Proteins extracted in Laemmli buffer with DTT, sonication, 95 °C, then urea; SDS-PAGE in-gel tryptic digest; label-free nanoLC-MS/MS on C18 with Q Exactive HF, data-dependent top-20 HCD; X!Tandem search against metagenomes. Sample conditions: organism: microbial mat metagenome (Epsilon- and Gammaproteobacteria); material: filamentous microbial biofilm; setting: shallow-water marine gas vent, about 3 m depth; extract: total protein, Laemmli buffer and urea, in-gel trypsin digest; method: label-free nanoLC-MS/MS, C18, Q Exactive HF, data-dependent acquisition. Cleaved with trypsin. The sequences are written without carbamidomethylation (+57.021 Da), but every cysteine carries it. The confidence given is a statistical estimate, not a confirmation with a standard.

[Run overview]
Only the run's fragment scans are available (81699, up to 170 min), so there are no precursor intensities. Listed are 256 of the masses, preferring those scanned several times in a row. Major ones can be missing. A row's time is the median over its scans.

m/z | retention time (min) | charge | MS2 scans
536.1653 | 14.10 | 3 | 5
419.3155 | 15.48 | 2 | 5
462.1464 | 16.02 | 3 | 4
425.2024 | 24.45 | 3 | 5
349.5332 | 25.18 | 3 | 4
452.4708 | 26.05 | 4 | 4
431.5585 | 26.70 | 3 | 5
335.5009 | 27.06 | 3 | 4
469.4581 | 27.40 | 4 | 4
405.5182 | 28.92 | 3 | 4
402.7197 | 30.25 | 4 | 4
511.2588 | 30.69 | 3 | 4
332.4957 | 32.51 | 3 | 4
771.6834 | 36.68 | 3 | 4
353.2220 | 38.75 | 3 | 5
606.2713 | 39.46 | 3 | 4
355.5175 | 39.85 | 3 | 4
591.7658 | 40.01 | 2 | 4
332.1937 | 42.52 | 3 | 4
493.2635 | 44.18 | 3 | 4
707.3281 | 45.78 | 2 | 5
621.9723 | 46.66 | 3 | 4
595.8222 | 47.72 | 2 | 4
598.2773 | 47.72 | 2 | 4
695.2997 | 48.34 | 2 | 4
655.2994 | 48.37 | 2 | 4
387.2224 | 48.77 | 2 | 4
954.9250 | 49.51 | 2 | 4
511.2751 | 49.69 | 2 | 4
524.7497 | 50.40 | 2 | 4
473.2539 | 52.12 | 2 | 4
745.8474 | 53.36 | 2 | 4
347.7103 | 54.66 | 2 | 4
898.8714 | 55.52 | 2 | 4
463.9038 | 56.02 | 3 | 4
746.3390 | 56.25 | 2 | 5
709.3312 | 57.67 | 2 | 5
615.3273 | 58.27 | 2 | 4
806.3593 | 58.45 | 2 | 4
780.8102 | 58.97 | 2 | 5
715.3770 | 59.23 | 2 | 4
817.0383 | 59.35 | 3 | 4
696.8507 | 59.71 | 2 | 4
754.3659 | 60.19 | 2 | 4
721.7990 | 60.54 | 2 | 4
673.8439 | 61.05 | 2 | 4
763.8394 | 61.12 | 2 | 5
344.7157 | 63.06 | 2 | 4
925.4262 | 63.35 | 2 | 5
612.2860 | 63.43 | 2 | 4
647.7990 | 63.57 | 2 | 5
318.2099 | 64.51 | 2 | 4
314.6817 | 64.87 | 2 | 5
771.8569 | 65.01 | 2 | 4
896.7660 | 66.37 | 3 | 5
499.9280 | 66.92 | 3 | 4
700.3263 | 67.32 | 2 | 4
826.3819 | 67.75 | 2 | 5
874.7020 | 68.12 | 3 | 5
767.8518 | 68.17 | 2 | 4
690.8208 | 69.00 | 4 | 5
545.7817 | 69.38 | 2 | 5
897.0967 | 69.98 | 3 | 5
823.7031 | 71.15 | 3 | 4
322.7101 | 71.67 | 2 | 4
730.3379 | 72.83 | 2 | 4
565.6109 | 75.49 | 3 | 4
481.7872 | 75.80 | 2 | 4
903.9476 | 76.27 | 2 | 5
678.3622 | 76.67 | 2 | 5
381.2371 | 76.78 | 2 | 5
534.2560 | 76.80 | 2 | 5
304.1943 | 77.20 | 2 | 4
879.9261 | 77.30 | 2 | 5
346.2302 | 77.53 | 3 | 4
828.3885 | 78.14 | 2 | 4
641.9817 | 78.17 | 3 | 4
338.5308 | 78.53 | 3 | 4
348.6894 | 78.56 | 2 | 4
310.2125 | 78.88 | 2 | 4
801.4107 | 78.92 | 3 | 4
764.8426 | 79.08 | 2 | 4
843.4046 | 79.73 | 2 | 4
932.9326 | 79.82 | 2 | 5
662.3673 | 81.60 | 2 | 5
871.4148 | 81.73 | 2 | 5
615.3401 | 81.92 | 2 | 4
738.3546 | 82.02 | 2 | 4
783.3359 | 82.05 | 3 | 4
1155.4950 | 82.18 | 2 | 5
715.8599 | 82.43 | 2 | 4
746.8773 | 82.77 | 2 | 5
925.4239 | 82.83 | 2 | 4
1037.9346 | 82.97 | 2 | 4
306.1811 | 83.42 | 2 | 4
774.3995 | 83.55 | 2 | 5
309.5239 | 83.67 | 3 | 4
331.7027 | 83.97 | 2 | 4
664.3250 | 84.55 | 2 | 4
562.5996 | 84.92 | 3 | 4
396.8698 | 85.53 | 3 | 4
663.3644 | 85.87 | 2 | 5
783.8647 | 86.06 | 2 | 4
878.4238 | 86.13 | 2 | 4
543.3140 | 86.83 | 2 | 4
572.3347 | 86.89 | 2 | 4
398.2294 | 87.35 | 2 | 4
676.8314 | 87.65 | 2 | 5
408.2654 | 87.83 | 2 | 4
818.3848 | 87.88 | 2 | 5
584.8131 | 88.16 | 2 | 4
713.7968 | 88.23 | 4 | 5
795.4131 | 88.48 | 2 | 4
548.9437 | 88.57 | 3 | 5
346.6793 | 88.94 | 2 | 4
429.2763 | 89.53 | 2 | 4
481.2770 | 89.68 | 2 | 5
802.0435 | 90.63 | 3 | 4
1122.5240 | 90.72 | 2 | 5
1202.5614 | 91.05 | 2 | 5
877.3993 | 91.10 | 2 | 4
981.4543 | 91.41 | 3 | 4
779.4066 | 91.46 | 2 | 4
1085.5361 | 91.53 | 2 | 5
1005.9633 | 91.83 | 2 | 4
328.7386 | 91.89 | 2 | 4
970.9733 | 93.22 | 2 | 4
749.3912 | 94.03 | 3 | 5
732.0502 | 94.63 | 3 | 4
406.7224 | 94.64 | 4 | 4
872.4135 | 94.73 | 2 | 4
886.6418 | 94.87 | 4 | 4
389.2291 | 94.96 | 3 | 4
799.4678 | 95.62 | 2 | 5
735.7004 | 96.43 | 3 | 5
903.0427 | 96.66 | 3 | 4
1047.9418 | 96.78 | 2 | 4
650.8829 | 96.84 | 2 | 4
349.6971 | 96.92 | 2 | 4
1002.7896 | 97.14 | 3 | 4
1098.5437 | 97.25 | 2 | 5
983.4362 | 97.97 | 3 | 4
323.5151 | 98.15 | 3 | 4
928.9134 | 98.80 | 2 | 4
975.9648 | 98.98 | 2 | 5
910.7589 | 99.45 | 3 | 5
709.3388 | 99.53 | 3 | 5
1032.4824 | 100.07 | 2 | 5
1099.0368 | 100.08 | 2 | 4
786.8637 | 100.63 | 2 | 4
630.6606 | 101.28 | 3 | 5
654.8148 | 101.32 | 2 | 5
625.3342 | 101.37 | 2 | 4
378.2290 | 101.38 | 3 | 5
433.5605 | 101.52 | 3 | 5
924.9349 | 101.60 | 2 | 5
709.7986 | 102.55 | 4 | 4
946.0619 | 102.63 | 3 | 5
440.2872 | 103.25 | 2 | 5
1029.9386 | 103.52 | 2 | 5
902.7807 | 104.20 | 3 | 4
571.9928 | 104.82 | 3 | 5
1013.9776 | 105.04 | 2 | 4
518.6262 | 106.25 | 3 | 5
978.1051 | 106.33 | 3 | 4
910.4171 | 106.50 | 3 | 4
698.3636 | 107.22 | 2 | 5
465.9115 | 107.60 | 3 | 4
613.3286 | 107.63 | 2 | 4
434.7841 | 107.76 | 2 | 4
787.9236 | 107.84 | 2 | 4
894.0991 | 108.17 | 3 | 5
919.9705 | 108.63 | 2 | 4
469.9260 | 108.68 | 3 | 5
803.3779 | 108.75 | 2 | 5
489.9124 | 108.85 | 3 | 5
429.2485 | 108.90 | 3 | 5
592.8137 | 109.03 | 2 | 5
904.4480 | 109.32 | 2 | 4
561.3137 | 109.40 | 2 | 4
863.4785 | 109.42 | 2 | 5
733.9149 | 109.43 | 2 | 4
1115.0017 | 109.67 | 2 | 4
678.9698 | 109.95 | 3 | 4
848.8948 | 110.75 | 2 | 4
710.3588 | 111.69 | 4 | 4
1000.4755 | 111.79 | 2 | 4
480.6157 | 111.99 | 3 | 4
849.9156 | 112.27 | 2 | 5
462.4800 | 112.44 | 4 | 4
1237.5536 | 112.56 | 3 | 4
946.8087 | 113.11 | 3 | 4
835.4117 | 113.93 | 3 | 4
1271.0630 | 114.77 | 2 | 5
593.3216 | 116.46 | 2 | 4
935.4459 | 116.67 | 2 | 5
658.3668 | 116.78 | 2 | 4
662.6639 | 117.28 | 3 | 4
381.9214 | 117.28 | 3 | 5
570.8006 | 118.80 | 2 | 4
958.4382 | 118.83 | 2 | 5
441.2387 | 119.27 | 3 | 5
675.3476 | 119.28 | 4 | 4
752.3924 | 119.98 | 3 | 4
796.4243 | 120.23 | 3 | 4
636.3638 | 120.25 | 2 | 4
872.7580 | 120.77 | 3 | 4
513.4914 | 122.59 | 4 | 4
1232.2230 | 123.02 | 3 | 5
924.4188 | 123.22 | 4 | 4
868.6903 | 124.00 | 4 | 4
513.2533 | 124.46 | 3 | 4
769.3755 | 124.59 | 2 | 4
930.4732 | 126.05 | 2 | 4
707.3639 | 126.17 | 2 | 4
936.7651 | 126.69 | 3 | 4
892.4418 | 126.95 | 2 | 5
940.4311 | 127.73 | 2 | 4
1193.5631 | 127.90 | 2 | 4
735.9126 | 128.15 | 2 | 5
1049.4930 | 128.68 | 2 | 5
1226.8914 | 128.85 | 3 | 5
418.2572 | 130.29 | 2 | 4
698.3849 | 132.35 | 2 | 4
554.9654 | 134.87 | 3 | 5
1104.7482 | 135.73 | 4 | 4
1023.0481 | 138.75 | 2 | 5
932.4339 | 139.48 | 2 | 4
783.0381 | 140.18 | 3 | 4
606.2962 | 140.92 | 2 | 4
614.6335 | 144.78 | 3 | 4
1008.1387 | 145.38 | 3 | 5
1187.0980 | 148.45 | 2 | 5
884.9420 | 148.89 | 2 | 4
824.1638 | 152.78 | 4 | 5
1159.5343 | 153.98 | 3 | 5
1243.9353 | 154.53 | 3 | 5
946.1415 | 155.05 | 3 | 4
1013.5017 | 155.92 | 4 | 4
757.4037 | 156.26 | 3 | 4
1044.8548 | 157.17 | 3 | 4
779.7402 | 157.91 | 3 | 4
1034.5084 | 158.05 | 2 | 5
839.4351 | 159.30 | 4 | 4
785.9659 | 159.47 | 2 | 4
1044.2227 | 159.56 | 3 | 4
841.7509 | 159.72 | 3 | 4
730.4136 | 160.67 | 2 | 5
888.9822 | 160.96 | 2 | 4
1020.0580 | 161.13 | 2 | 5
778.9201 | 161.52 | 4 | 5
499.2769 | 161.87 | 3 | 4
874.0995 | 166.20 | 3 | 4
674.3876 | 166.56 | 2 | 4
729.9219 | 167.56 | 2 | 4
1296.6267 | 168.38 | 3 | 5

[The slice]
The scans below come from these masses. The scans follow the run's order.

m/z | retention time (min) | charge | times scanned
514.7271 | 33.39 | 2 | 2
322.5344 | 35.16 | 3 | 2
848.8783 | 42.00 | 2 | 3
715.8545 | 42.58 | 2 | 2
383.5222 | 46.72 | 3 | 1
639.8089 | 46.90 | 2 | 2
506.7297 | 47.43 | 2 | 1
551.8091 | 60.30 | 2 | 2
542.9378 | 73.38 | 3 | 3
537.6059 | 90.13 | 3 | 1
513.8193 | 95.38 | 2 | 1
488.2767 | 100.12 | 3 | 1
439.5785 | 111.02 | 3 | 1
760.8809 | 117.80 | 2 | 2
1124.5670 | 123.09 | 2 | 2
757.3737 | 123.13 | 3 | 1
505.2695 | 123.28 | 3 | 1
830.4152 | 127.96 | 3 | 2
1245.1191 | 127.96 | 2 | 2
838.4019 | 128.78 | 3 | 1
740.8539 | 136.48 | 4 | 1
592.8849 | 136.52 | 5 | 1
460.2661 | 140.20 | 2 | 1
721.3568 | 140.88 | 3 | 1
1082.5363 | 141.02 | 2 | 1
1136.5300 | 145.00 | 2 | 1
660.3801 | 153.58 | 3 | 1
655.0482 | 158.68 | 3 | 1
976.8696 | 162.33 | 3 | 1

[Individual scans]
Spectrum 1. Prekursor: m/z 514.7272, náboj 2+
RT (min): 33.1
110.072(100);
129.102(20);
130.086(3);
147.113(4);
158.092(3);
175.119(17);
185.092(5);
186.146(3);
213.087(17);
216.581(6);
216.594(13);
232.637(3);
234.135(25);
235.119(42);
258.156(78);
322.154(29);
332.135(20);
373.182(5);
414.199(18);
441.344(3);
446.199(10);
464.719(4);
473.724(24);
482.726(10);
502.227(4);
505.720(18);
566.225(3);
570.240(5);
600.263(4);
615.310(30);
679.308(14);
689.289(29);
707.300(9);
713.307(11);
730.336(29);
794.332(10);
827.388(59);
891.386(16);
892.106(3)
Sequence: HPDIEDM[+15.9949]R
Match confidence: 0.99
Assigned peaks: {"y1 +R": 175.119, "y2 +M[+15.9949]": 322.154, "y4 +ED": 566.225, "y5 +I": 679.308, "y6 +D": 794.332, "y7 +P": 891.386, "y7(2+)": 446.199, "b2 +HP": 235.119, "b6": 707.300, "y1-17": 158.092, "y2-64": 258.156, "y3-64": 373.182, "y4-64": 502.227, "y5-64": 615.310, "y6-64": 730.336, "y7-64": 827.388, "y7-64(2+)": 414.199, "b3-18": 332.135, "b6-18": 689.289, "precursor-64(2+)": 482.726, "precursor-18(2+)": 505.720, "int PD-28": 185.092, "int PD": 213.087, "int PDIED": 570.240, "immonium H": 110.072}

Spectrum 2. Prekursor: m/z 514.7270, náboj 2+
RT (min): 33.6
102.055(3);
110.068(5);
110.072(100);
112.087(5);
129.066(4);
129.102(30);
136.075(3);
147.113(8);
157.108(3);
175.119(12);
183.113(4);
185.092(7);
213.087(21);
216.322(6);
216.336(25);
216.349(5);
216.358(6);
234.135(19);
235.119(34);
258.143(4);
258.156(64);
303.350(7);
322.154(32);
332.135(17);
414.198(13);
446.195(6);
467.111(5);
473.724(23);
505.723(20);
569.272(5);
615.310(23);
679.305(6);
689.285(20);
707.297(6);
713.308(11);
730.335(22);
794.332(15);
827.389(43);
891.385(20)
The same precursor as scan 1. The peaks in common include scan 1's b2, b6, y1, y2, y5, y6, y7 and y7(2+).
Sequence: HPDIEDM[+15.9949]R
Match confidence: 0.98
Assigned peaks: {"y1 +R": 175.119, "y2 +M[+15.9949]": 322.154, "y5 +IED": 679.305, "y6 +D": 794.332, "y7 +P": 891.385, "y7(2+)": 446.195, "b2 +HP": 235.119, "b6": 707.297, "y1-18": 157.108, "y2-64": 258.156, "y5-64": 615.310, "y6-64": 730.335, "y7-64": 827.389, "y7-64(2+)": 414.198, "b3-18": 332.135, "b6-18": 689.285, "precursor-18(2+)": 505.723, "int PD-28": 185.092, "int PD": 213.087, "immonium E": 102.055, "immonium H": 110.072, "immonium R-17": 112.087}

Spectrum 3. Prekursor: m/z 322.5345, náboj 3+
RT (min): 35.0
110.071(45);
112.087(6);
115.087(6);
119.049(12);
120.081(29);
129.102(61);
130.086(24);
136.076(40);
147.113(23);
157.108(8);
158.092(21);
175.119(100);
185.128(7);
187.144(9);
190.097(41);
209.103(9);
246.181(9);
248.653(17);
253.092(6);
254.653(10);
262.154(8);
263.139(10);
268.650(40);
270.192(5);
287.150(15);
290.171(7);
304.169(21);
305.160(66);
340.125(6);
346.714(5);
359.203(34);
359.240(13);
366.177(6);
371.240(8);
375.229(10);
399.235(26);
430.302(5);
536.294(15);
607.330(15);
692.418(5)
Sequence: RLEHALVK
Match confidence: 0.99
Assigned peaks: {"y1 +K": 147.113, "y2 +V": 246.181, "y4 +AL": 430.302, "b2 +RL": 270.192, "b3 +E": 399.235, "b4 +H": 536.294, "b4(2+)": 268.650, "b5 +A": 607.330, "b5(2+)": 304.169, "y1-18": 129.102, "y1-17": 130.086, "a3": 371.240, "immonium H": 110.071, "immonium R-17": 112.087}

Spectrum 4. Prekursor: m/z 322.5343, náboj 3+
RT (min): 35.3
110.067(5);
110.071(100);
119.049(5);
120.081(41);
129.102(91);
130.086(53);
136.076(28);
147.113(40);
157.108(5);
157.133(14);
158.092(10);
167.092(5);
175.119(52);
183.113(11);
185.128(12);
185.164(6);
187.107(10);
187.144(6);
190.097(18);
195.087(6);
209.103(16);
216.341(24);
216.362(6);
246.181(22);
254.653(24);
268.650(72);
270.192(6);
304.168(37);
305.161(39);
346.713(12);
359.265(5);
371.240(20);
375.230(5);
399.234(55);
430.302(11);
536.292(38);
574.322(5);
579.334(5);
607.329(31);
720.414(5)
Same precursor as scan 3 and at about the same time. Shared peaks include that scan's b3, b4, b4(2+), b5, b5(2+), y1, y2 and y4.
Sequence: RLEHALVK
Match confidence: 0.99
Assigned peaks: {"y1 +K": 147.113, "y2 +V": 246.181, "y3 +L": 359.265, "y4 +A": 430.302, "b2 +RL": 270.192, "b3 +E": 399.234, "b4 +H": 536.292, "b4(2+)": 268.650, "b5 +A": 607.329, "b5(2+)": 304.168, "b6 +L": 720.414, "y1-18": 129.102, "y1-17": 130.086, "a3": 371.240, "a5": 579.334, "int AL-28": 157.133, "int AL": 185.128, "int HA": 209.103, "immonium H": 110.071}

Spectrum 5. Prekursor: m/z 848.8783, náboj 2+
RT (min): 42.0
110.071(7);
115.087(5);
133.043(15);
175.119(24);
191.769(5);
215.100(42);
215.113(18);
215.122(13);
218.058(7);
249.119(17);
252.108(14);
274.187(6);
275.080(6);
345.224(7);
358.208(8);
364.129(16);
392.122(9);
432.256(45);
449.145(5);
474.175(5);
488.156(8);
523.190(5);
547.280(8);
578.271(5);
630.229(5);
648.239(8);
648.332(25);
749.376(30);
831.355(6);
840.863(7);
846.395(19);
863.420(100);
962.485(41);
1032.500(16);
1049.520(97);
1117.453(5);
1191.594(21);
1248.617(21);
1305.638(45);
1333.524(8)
Sequence: not identified

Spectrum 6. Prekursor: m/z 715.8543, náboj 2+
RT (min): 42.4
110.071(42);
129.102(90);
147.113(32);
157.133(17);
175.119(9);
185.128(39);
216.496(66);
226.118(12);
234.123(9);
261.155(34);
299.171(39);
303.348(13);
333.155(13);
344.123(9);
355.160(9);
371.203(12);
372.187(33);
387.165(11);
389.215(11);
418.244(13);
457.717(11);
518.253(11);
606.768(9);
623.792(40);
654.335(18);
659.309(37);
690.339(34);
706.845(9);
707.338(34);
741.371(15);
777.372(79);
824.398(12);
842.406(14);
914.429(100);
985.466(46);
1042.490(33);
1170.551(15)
Sequence: LANFAHSTAEQNK
Match confidence: 0.99
Assigned peaks: {"y1 +K": 147.113, "y2 +N": 261.155, "y3 +Q": 389.215, "y4 +E": 518.253, "y6 +TA": 690.339, "y7 +S": 777.372, "y8 +H": 914.429, "y8(2+)": 457.717, "y9 +A": 985.466, "y11(2+) +NF": 623.792, "y12(2+) +A": 659.309, "b2 +LA": 185.128, "b3 +N": 299.171, "b6 +FAH": 654.335, "b7 +S": 741.371, "b8 +T": 842.406, "b10 +AE": 1042.490, "b11 +Q": 1170.551, "y1-18": 129.102, "y3-18": 371.203, "y3-17": 372.187, "b8-18": 824.398, "a2": 157.133, "precursor-18(2+)": 706.845, "precursor-17(2+)": 707.338, "int ANF": 333.155, "immonium H": 110.071}

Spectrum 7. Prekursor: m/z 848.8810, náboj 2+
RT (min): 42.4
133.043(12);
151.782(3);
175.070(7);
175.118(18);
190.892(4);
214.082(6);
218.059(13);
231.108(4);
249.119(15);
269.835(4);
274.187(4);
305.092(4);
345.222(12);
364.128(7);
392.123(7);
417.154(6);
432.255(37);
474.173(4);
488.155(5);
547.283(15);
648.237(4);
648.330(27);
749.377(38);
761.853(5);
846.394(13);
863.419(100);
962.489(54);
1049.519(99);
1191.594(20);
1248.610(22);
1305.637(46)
Sequence: unassigned

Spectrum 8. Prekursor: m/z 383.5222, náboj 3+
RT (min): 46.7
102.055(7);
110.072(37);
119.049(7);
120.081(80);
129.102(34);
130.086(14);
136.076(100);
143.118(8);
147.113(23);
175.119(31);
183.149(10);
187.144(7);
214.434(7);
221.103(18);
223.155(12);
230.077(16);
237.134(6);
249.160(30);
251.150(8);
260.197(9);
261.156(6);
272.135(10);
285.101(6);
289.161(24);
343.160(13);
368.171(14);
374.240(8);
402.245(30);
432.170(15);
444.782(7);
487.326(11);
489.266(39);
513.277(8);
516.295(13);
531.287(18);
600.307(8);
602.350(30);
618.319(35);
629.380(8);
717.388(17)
Sequence: FM[+15.9949]HVSELNR
Match confidence: 0.99
Assigned peaks: {"y1 +R": 175.119, "y2 +N": 289.161, "y3 +L": 402.245, "y4 +E": 531.287, "y5 +S": 618.319, "y6 +V": 717.388, "b3 +FM[+15.9949]H": 432.170, "y2-17": 272.135, "y4-18": 513.277, "y5-18": 600.307, "b3-64": 368.171, "int HV": 237.134, "int M[+15.9949]H": 285.101, "immonium E": 102.055, "immonium H": 110.072, "immonium F": 120.081}

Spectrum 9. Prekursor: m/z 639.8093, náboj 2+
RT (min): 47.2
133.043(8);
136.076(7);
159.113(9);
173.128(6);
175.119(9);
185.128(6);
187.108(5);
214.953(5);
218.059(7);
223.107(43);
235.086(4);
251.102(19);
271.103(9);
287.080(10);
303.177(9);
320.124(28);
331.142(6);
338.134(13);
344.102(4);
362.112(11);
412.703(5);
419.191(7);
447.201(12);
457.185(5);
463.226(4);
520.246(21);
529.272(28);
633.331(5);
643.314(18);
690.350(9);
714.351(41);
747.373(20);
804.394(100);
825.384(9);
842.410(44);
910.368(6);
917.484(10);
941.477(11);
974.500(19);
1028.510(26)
Sequence: SYSVQANPE[+14.0157]GGR
Match confidence: 0.75
Other possibilities: SYSVQANPEGGR[+14.0157] (confidence 0.05)
Assigned peaks under the best match: {"y1 +R": 175.119, "y5": 529.272, "y6 +N": 643.314, "y7 +A": 714.351, "y8 +Q": 842.410, "y9 +V": 941.477, "y10 +S": 1028.510, "b2 +SY": 251.102, "b3 +S": 338.134, "y8-17": 825.384, "y8-18(2+)": 412.703, "b3-18": 320.124, "b4-18": 419.191, "a2": 223.107, "int SV-28": 159.113, "int SV": 187.108, "immonium Y": 136.076}

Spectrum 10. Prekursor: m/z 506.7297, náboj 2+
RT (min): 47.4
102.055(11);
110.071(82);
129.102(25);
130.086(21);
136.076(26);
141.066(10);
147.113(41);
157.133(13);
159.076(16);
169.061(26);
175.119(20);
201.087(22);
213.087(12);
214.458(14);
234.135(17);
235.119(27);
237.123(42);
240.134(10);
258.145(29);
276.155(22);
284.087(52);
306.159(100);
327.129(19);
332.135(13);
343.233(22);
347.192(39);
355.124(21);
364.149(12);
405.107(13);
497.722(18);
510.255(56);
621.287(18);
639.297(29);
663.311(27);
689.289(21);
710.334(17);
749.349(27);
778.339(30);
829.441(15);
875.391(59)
Relative to scan 2, the neutral mass is about 15.99 Da lighter. Recurring here: that scan's b2 and y1. Moved by the same mass: that scan's y2 to 306.159, y5 to 663.311, y6 to 778.339, y7 to 875.391.
Sequence: HPDIEDMR
Match confidence: 0.99
Assigned peaks: {"y1 +R": 175.119, "y2 +M": 306.159, "y5 +IED": 663.311, "y6 +D": 778.339, "y7 +P": 875.391, "b2 +HP": 235.119, "b3-18": 332.135, "b6-18": 689.289, "precursor-18(2+)": 497.722, "immonium E": 102.055, "immonium H": 110.071}

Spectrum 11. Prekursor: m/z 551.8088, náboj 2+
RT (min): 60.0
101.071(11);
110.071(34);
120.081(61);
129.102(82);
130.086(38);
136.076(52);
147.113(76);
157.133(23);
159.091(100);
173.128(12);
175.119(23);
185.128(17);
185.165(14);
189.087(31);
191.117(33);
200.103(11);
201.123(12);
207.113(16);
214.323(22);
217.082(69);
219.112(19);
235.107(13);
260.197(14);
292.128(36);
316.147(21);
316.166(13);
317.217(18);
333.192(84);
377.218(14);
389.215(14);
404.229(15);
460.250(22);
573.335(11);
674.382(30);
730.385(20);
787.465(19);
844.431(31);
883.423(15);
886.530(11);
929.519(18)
Sequence: SEVITIANQK
Match confidence: 0.98
Assigned peaks: {"y1 +K": 147.113, "y3 +NQ": 389.215, "y4 +A": 460.250, "y5 +I": 573.335, "y6 +T": 674.382, "y7 +I": 787.465, "y8 +V": 886.530, "b2 +SE": 217.082, "b3 +V": 316.147, "y1-18": 129.102, "y1-17": 130.086, "a2": 189.087, "immonium Q": 101.071}

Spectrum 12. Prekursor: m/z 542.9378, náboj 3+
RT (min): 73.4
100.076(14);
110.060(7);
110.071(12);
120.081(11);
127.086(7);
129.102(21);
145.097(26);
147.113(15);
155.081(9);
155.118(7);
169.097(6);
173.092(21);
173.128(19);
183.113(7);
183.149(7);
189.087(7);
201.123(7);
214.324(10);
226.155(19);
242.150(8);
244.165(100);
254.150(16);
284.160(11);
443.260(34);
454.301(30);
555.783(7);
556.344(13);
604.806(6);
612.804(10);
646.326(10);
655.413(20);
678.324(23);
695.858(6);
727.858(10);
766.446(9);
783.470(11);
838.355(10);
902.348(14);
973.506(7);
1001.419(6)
Sequence: ATVMGGHGDTM[+15.9949]VPLPK
Match confidence: 0.99
Assigned peaks: {"y1 +K": 147.113, "y2 +P": 244.165, "y4 +PL": 454.301, "y9": 973.506, "y10(2+) +H": 555.783, "y12(2+) +GG": 612.804, "y13(2+) +M": 678.324, "y14(2+) +V": 727.858, "b2 +AT": 173.092, "y1-18": 129.102, "y2-18": 226.155, "y13-64(2+)": 646.326, "y14-64(2+)": 695.858, "b2-18": 155.081, "b3-18": 254.150, "a2": 145.097, "int TV-28": 173.128, "int TV-18": 183.113, "int TV": 201.123, "immonium H": 110.071}

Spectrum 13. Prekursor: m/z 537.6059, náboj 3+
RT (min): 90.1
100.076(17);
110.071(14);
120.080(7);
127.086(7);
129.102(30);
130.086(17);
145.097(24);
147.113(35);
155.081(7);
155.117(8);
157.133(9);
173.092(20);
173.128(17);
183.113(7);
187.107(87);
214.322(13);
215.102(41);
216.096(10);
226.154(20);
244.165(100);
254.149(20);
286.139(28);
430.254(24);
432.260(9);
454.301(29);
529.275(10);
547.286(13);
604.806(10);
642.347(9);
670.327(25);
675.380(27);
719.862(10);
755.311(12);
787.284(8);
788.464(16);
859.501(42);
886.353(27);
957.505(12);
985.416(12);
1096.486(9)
Compared with scan 12, this peptide measures about 16.00 Da lighter. Recurring here: scan 12's b2, y1, y2 and y4. Shifted by that mass, divided by the ion's charge: scan 12's y9 to 957.505, y12(2+) to 604.806, y13(2+) to 670.327, y14(2+) to 719.862.
Sequence: ATVMGGHGDTMVPLPK
Match confidence: 0.90
Assigned peaks: {"y1 +K": 147.113, "y2 +P": 244.165, "y4 +PL": 454.301, "y9": 957.505, "y12(2+) +GGH": 604.806, "y13(2+) +M": 670.327, "y14(2+) +V": 719.862, "b2 +AT": 173.092, "y1-18": 129.102, "y1-17": 130.086, "y2-18": 226.154, "b2-18": 155.081, "b3-18": 254.149, "a2": 145.097, "immonium H": 110.071}

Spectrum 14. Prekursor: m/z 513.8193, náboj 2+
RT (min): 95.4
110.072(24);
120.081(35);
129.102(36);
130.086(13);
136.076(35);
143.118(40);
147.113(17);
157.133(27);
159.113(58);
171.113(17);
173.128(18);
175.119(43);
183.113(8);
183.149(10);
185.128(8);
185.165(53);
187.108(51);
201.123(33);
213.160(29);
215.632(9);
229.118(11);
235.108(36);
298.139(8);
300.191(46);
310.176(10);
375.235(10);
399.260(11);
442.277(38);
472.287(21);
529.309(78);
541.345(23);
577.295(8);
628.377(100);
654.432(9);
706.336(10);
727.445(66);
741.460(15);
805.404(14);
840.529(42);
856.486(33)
Sequence: SVIVVGPSLR
Match confidence: 0.99
Assigned peaks: {"y1 +R": 175.119, "y3 +SL": 375.235, "y4 +P": 472.287, "y5 +G": 529.309, "y6 +V": 628.377, "y7 +V": 727.445, "y8 +I": 840.529, "b2 +SV": 187.108, "b3 +I": 300.191, "b4 +V": 399.260, "a2": 159.113, "int SL-28": 173.128, "int SL-18": 183.113, "int VI-28": 185.165, "int SL": 201.123, "int VI": 213.160}

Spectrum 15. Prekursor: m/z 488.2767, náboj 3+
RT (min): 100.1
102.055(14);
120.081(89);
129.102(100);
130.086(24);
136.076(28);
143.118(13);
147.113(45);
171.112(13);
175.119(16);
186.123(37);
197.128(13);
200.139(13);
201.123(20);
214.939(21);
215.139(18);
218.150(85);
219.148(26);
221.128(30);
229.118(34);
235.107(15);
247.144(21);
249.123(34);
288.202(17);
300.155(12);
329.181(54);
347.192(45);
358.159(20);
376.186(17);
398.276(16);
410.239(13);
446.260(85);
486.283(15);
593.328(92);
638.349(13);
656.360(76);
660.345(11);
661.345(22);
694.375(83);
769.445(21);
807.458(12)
Sequence: unknown

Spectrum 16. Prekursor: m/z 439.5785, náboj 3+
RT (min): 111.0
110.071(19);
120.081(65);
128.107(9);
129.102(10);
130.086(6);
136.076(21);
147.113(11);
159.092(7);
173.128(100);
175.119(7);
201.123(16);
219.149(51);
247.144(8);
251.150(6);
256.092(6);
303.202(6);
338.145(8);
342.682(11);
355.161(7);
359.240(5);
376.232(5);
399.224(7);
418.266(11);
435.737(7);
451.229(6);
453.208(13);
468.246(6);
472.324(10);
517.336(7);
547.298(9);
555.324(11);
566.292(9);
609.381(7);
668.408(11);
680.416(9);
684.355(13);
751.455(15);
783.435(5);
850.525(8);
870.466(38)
Sequence: SIFVSDLHLGTK
Match confidence: 0.99
Assigned peaks: {"y1 +K": 147.113, "y4 +LGT": 418.266, "y5 +H": 555.324, "y6 +L": 668.408, "y7 +D": 783.435, "y8 +S": 870.466, "y8(2+)": 435.737, "b2 +SI": 201.123, "y1-18": 129.102, "y1-17": 130.086, "a2": 173.128, "int FV-28": 219.149, "int FV": 247.144, "int LH": 251.150, "int SDLH": 453.208, "immonium H": 110.071, "immonium F": 120.081}
Likely interfering peptide: EHALLAYTLGVK, 3+, precursor 438.92. Ions: y3 303.202, b3 338.145, b4 451.229, y5 517.336

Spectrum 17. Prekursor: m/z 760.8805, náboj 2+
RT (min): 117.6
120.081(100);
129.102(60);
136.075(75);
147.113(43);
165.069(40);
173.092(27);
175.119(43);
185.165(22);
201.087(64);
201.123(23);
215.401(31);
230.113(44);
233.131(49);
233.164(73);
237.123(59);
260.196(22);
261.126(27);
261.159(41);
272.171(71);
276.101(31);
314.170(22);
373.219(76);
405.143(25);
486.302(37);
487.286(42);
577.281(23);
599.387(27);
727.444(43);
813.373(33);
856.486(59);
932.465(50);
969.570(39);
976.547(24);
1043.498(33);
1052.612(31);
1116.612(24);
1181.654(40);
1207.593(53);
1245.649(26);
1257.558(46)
Sequence: M[+15.9949]QEM[+15.9949]LEQLLTPR
Match confidence: 0.90
Assigned peaks: {"y1 +R": 175.119, "y2 +P": 272.171, "y3 +T": 373.219, "y4 +L": 486.302, "y5 +L": 599.387, "y6 +Q": 727.444, "y7 +E": 856.486, "y8 +L": 969.570, "y9 +M[+15.9949]": 1116.612, "y10 +E": 1245.649, "b2 +M[+15.9949]Q": 276.101, "b3 +E": 405.143, "y9-64": 1052.612, "y10-64": 1181.654}

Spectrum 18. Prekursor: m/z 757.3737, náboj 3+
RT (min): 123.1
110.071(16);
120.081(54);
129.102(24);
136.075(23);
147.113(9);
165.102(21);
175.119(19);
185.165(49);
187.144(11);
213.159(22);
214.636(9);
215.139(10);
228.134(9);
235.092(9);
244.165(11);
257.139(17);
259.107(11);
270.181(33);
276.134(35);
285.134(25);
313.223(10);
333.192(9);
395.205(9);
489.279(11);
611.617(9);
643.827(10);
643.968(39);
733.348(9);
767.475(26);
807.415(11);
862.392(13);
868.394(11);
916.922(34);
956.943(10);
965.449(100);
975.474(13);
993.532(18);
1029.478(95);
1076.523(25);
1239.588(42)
Sequence: LVGAPPGYVGYDEGGQLTEAVR + a sodium ion in place of a proton (+21.982 Da) (site open)
Match confidence: 0.40
Assigned peaks: {"y1 +R": 175.119, "y16(2+)": 868.394, "y17(2+) +P": 916.922, "y18(2+) +P": 965.449, "y20(2+) +GA": 1029.478, "b2 +LV": 213.159, "b3 +G": 270.181, "y18-17(2+)": 956.943, "a2": 185.165, "int LT-28": 187.144, "int LT": 215.139, "int VGA": 228.134, "immonium Y": 136.075}

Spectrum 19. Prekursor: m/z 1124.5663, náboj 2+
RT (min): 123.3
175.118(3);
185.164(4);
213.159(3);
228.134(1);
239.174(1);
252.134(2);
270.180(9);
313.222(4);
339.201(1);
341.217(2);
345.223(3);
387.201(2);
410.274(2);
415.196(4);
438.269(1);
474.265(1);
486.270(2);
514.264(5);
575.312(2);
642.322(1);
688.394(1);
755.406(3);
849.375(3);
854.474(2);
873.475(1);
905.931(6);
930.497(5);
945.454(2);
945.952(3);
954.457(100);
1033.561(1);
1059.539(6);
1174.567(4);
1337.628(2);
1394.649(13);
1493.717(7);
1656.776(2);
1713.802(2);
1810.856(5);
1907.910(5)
Sequence: LVGAPPGYVGYDEGGQLTEAVR
Match confidence: 0.99
Assigned peaks: {"y1 +R": 175.118, "y3 +AV": 345.223, "y4 +E": 474.265, "y5 +T": 575.312, "y6 +L": 688.394, "y8 +GQ": 873.475, "y9 +G": 930.497, "y10 +E": 1059.539, "y11 +D": 1174.567, "y12 +Y": 1337.628, "y13 +G": 1394.649, "y14 +V": 1493.717, "y15 +Y": 1656.776, "y16 +G": 1713.802, "y17 +P": 1810.856, "y17(2+)": 905.931, "y18 +P": 1907.910, "y18(2+)": 954.457, "b2 +LV": 213.159, "b3 +G": 270.180, "b4 +A": 341.217, "b5 +P": 438.269, "b8 +PGY": 755.406, "b9 +V": 854.474, "y18-18(2+)": 945.454, "y18-17(2+)": 945.952, "a2": 185.164, "a4": 313.222, "a5": 410.274, "int VGA": 228.134, "int PPG": 252.134, "int PPGY": 415.196, "int PPGYV": 514.264}

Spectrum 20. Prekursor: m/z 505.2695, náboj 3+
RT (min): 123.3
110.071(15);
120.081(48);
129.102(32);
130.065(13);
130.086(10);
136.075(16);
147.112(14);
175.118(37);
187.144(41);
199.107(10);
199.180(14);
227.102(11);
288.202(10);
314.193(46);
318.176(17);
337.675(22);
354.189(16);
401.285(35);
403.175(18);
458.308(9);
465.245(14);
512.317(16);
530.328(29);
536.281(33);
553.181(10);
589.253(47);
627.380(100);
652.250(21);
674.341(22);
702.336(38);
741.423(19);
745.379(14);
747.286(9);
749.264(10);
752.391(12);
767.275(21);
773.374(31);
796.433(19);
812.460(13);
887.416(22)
Sequence: unassigned

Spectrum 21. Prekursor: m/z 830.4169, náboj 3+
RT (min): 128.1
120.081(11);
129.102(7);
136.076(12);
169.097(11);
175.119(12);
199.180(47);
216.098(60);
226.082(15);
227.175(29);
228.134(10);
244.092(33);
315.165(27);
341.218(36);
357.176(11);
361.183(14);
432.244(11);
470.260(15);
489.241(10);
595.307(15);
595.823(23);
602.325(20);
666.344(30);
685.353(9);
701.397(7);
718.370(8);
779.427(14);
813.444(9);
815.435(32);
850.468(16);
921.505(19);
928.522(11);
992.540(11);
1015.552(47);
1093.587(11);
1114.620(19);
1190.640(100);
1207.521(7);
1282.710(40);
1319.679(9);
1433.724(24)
Sequence: SQVFSTAEDNQPAVSINVLQGER
Match confidence: 0.99
Assigned peaks: {"y1 +R": 175.119, "y3 +GE": 361.183, "y4 +Q": 489.241, "y5 +L": 602.325, "y6 +V": 701.397, "y7 +N": 815.435, "y8 +I": 928.522, "y9 +S": 1015.552, "y10 +V": 1114.620, "y12 +PA": 1282.710, "b2 +SQ": 216.098, "b3 +V": 315.165, "b11": 1207.521, "int VLQ": 341.218, "immonium F": 120.081}

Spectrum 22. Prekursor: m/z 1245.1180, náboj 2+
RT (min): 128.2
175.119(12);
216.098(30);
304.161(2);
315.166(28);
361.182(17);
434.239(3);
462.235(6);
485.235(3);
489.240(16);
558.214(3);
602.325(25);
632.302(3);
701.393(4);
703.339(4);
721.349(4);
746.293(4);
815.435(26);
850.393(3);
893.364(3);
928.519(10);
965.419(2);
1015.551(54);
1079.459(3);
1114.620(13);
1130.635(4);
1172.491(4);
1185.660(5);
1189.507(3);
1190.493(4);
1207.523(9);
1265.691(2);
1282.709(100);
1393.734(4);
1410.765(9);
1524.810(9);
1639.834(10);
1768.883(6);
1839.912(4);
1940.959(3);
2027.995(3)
The same neutral mass as scan 21, at another charge and at about the same time. The peaks in common include that scan's y4, y5, y6, y7, y8, y9, y10 and y12.
Sequence: SQVFSTAEDNQPAVSINVLQGER
Match confidence: 0.99
Assigned peaks: {"y1 +R": 175.119, "y2 +E": 304.161, "y3 +G": 361.182, "y4 +Q": 489.240, "y5 +L": 602.325, "y6 +V": 701.393, "y7 +N": 815.435, "y8 +I": 928.519, "y9 +S": 1015.551, "y10 +V": 1114.620, "y11 +A": 1185.660, "y12 +P": 1282.709, "y13 +Q": 1410.765, "y14 +N": 1524.810, "y15 +D": 1639.834, "y16 +E": 1768.883, "y17 +A": 1839.912, "y18 +T": 1940.959, "y19 +S": 2027.995, "b2 +SQ": 216.098, "b3 +V": 315.166, "b4 +F": 462.235, "b7 +STA": 721.349, "b8 +E": 850.393, "b9 +D": 965.419, "b10 +N": 1079.459, "b11 +Q": 1207.523, "y12-17": 1265.691, "y13-17": 1393.734, "b6-18": 632.302, "b7-18": 703.339, "b11-18": 1189.507, "b11-17": 1190.493, "a4": 434.239}

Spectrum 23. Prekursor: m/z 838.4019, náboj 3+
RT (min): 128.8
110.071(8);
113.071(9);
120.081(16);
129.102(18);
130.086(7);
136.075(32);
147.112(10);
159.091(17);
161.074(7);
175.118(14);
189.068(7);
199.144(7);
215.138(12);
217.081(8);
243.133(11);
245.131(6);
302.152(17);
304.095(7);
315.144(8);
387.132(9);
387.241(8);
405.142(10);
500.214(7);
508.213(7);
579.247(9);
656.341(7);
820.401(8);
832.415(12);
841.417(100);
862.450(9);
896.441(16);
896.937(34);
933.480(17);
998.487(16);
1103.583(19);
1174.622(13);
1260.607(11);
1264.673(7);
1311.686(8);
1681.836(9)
Sequence: GDETLWQPGTDHAGIATQMVVER via the M+2 peak
Match confidence: 0.90
Assigned peaks: {"y1 +R": 175.118, "y7": 862.450, "y8 +A": 933.480, "y10 +GI": 1103.583, "y11 +A": 1174.622, "y12 +H": 1311.686, "y12(2+)": 656.341, "y16": 1681.836, "y16(2+)": 841.417, "y18(2+) +WQ": 998.487, "y16-18(2+)": 832.415, "y17-18(2+)": 896.441, "y17-17(2+)": 896.937, "int VV": 199.144, "int TL": 215.138, "int TD": 217.081, "int WQ": 315.144, "int PGTDH": 508.213, "int PGTDHA": 579.247, "immonium H": 110.071, "immonium W": 159.091}

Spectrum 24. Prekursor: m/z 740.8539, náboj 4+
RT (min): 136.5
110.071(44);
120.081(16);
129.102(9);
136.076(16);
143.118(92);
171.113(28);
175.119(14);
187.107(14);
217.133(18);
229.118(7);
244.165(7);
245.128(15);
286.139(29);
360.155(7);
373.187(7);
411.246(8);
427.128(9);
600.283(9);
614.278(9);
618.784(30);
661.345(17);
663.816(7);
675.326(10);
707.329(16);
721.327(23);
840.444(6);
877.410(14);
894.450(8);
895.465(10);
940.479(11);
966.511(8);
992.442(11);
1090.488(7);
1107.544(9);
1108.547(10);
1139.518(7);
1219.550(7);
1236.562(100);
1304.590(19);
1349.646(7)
Sequence: GLDVNDVTHVFNYHIPFDSESYVHR
Match confidence: 0.90
Assigned peaks: {"y1 +R": 175.119, "y3 +VH": 411.246, "y5 +SY": 661.345, "y7 +SE": 877.410, "y8 +D": 992.442, "y9 +F": 1139.518, "y10 +P": 1236.562, "y10(2+)": 618.784, "y11 +I": 1349.646, "y11(2+)": 675.326, "b2 +GL": 171.113, "b3 +D": 286.139, "b6 +VND": 614.278, "a2": 143.118, "int PF-28": 217.133, "int LD": 229.118, "int PF": 245.128, "int PFD": 360.155, "immonium H": 110.071, "immonium F": 120.081, "immonium Y": 136.076}

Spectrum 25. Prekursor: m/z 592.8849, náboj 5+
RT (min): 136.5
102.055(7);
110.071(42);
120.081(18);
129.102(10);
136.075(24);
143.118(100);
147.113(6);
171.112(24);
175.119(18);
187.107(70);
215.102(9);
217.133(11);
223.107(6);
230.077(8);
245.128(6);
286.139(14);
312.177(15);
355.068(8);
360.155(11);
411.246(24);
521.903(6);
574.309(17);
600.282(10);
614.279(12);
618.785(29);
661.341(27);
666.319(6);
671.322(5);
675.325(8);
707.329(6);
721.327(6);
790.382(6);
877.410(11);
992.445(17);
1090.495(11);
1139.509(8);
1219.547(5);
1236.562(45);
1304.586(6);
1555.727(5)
Same neutral mass as scan 24, in a different charge state and at about the same time. Recurring here: scan 24's y3, y5, y7, y8, y9, y10, y10(2+) and y11(2+).
Sequence: GLDVNDVTHVFNYHIPFDSESYVHR
Match confidence: 0.99
Assigned peaks: {"y1 +R": 175.119, "y2 +H": 312.177, "y3 +V": 411.246, "y4 +Y": 574.309, "y5 +S": 661.341, "y6 +E": 790.382, "y7 +S": 877.410, "y8 +D": 992.445, "y9 +F": 1139.509, "y10 +P": 1236.562, "y10(2+)": 618.785, "y11(2+) +I": 675.325, "b2 +GL": 171.112, "b3 +D": 286.139, "b6 +VND": 614.279, "y10-17": 1219.547, "y11-18(2+)": 666.319, "a2": 143.118, "int DV-28": 187.107, "int DV": 215.102, "int PF-28": 217.133, "int ND": 230.077, "int PF": 245.128, "int PFD": 360.155, "immonium E": 102.055, "immonium H": 110.071, "immonium F": 120.081, "immonium Y": 136.075}

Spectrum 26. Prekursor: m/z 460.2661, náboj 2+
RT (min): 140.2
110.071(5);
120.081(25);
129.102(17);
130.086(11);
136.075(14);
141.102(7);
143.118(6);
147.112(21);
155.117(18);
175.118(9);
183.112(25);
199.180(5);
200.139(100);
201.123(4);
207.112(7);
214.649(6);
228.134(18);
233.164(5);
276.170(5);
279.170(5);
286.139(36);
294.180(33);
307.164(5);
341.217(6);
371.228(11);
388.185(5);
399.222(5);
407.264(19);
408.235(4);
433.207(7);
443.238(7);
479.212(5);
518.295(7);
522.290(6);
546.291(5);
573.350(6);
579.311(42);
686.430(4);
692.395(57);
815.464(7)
Sequence: NILGDLFK
Match confidence: 0.50
Other possibilities: NLLGDLFK (confidence 0.50)
Assigned peaks under the best match: {"y1 +K": 147.112, "y2 +F": 294.180, "y3 +L": 407.264, "y4 +D": 522.290, "y5 +G": 579.311, "y6 +L": 692.395, "b2 +NI": 228.134, "b3 +L": 341.217, "y1-18": 129.102, "y1-17": 130.086, "y2-18": 276.170, "a2": 200.139, "int LGD": 286.139, "int ILGD": 399.222, "int GDLF": 433.207, "immonium F": 120.081}

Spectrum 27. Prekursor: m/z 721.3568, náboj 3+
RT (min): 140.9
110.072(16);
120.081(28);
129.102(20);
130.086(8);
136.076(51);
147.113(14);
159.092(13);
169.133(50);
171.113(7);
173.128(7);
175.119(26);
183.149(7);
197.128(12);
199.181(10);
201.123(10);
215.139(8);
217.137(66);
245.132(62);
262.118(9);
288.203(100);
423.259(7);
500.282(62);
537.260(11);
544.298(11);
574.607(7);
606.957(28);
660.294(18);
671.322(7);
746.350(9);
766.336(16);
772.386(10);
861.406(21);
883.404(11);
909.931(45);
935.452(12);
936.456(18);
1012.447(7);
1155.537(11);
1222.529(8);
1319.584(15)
Sequence: IMVGTYALSAGYYDAYYLK
Match confidence: 0.90
Assigned peaks: {"y1 +K": 147.113, "y3 +YL": 423.259, "y6 +DAY": 772.386, "y7 +Y": 935.452, "y9 +GY": 1155.537, "y16(2+)": 909.931, "y16(3+)": 606.957, "b2 +IM": 245.132, "y1-18": 129.102, "y1-17": 130.086, "a2": 217.137, "immonium Y": 136.076}

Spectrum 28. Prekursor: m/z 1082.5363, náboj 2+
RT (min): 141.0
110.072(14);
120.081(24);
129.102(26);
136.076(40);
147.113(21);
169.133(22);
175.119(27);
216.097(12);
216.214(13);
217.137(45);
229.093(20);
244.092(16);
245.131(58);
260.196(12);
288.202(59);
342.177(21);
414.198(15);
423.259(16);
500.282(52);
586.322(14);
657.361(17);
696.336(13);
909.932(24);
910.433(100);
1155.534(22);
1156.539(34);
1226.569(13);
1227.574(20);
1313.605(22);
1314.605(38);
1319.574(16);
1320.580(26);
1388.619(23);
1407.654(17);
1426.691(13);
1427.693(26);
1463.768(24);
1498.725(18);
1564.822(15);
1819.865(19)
Sequence: IMVGTYALSAGYYDAYYLK via the M+2 peak
Match confidence: 0.99
Assigned peaks: {"y1 +K": 147.113, "y2 +L": 260.196, "y3 +Y": 423.259, "y4 +Y": 586.322, "y5 +A": 657.361, "y9": 1155.534, "y10 +A": 1226.569, "y11 +S": 1313.605, "y12 +L": 1426.691, "y16(2+)": 909.932, "b2 +IM": 245.131, "y1-18": 129.102, "a2": 217.137, "int SAG": 216.097, "immonium Y": 136.076, "y16(2+) M+1": 910.433, "y9 M+1": 1156.539, "y10 M+1": 1227.574, "y11 M+1": 1314.605, "y12 M+1": 1427.693}

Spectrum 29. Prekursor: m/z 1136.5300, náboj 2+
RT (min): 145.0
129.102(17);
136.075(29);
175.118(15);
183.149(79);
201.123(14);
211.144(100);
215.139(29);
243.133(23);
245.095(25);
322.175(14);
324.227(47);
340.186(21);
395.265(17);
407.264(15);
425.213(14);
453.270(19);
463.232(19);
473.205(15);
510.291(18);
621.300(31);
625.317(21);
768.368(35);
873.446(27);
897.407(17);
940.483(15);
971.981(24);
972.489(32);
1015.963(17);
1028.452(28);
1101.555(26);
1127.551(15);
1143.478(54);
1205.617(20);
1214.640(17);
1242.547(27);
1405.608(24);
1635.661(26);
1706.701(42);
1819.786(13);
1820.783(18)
Sequence: EIPIIADDYVEMDFGTGCVK
Match confidence: 0.99
Assigned peaks: {"y4": 463.232, "y6 +GT": 621.300, "y7 +F": 768.368, "y10 +EMD": 1143.478, "y11 +V": 1242.547, "y12 +Y": 1405.608, "y14 +DD": 1635.661, "y15 +A": 1706.701, "y16 +I": 1819.786, "b2 +EI": 243.133, "b3 +P": 340.186, "b4 +I": 453.270, "y1-18": 129.102, "b3-18": 322.175, "a2": 215.139, "int IPI": 324.227, "int PIIA": 395.265, "int PIIAD": 510.291, "int PIIADD": 625.317, "immonium Y": 136.075, "y16 M+1": 1820.783}

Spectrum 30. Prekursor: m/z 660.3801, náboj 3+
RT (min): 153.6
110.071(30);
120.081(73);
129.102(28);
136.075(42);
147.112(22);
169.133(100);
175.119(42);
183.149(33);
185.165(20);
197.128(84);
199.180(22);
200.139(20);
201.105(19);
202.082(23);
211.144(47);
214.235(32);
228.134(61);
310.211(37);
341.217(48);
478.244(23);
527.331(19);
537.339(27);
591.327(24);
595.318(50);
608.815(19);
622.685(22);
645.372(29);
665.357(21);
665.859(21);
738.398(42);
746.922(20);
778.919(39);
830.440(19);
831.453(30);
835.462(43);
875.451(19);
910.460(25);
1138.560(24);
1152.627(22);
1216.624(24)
Sequence: IPVINLILNNHFLGM[+15.9949]VR
Match confidence: 0.99
Assigned peaks: {"y1 +R": 175.119, "y4 +GM[+15.9949]V": 478.244, "y5 +L": 591.327, "y6 +F": 738.398, "y7 +H": 875.451, "y10 +LNN": 1216.624, "y10(2+)": 608.815, "y11(2+) +I": 665.357, "y13(2+) +NL": 778.919, "y14(2+) +I": 835.462, "y16(3+) +PV": 622.685, "b2 +IP": 211.144, "b3 +V": 310.211, "b5 +IN": 537.339, "y5-64": 527.331, "y10-64": 1152.627, "y13-64(2+)": 746.922, "a2": 183.149, "int PV-28": 169.133, "int PV": 197.128, "int IN-28": 200.139, "int IN": 228.134, "int INL": 341.217, "immonium H": 110.071, "immonium F": 120.081, "y11(2+) M+1": 665.859}

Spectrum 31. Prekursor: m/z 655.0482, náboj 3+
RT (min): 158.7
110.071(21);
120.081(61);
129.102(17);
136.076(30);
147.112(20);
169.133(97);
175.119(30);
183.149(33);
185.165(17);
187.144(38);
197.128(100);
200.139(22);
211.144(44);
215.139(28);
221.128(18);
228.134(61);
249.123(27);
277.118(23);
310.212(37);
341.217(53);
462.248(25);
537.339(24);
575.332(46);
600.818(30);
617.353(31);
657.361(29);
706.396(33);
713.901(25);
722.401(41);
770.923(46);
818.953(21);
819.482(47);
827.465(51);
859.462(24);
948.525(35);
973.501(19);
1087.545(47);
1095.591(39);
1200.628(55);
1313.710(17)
Compared with scan 30, this peptide measures about 16.00 Da lighter. Shared peaks include that scan's b2, b3, b5 and y1. Moved by the same mass: scan 30's y4 to 462.248, y5 to 575.332, y6 to 722.401, y7 to 859.462, y10 to 1200.628.
Sequence: IPVINLILNNHFLGMVR
Match confidence: 0.99
Assigned peaks: {"y1 +R": 175.119, "y4 +GMV": 462.248, "y5 +L": 575.332, "y6 +F": 722.401, "y7 +H": 859.462, "y8 +N": 973.501, "y9 +N": 1087.545, "y10 +L": 1200.628, "y10(2+)": 600.818, "y11 +I": 1313.710, "y11(2+)": 657.361, "y12(2+) +L": 713.901, "y13(2+) +N": 770.923, "y14(2+) +I": 827.465, "y16(3+) +PV": 617.353, "b2 +IP": 211.144, "b3 +V": 310.212, "b5 +IN": 537.339, "y14-17(2+)": 818.953, "a2": 183.149, "int PV-28": 169.133, "int PV": 197.128, "int IN-28": 200.139, "int IN": 228.134, "int INL": 341.217, "immonium H": 110.071, "immonium F": 120.081}

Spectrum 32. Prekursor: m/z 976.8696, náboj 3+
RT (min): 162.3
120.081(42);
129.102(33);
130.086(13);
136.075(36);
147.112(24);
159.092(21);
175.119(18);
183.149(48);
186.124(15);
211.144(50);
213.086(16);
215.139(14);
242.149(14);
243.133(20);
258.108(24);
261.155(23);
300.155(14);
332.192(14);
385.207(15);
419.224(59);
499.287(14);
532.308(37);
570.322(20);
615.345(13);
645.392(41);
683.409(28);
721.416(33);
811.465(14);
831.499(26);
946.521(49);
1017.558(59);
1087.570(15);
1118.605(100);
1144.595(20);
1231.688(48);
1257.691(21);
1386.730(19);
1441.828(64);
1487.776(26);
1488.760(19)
Sequence: unknown

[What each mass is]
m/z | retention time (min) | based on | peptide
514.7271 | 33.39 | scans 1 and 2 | HPDIEDM[+15.9949]R
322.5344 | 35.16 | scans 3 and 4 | RLEHALVK
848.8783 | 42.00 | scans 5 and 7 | unknown
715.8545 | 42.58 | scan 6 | LANFAHSTAEQNK
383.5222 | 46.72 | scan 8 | FM[+15.9949]HVSELNR
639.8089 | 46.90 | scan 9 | SYSVQANPE[+14.0157]GGR (site uncertain)
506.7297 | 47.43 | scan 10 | HPDIEDMR
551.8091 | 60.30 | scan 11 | SEVITIANQK
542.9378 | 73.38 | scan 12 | ATVMGGHGDTM[+15.9949]VPLPK
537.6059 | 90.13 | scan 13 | ATVMGGHGDTMVPLPK
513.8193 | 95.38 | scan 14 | SVIVVGPSLR
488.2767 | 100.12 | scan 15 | unknown
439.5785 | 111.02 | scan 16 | SIFVSDLHLGTK
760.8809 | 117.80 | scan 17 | M[+15.9949]QEM[+15.9949]LEQLLTPR
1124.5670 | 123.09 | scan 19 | LVGAPPGYVGYDEGGQLTEAVR
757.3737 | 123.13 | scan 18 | LVGAPPGYVGYDEGGQLTEAVR plus a sodium ion in place of a proton (+21.982 Da), site not determined (only a guess)
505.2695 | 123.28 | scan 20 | unknown
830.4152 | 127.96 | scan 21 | SQVFSTAEDNQPAVSINVLQGER
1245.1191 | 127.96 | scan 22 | SQVFSTAEDNQPAVSINVLQGER
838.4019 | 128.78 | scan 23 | GDETLWQPGTDHAGIATQMVVER via the M+2 peak
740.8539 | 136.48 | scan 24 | GLDVNDVTHVFNYHIPFDSESYVHR
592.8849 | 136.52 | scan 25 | GLDVNDVTHVFNYHIPFDSESYVHR
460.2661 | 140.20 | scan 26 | NILGDLFK (I or L uncertain)
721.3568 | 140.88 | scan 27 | IMVGTYALSAGYYDAYYLK
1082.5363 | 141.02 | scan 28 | IMVGTYALSAGYYDAYYLK via the M+2 peak
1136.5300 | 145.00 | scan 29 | EIPIIADDYVEMDFGTGCVK
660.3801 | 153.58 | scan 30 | IPVINLILNNHFLGM[+15.9949]VR
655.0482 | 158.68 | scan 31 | IPVINLILNNHFLGMVR
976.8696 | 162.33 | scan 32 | unknown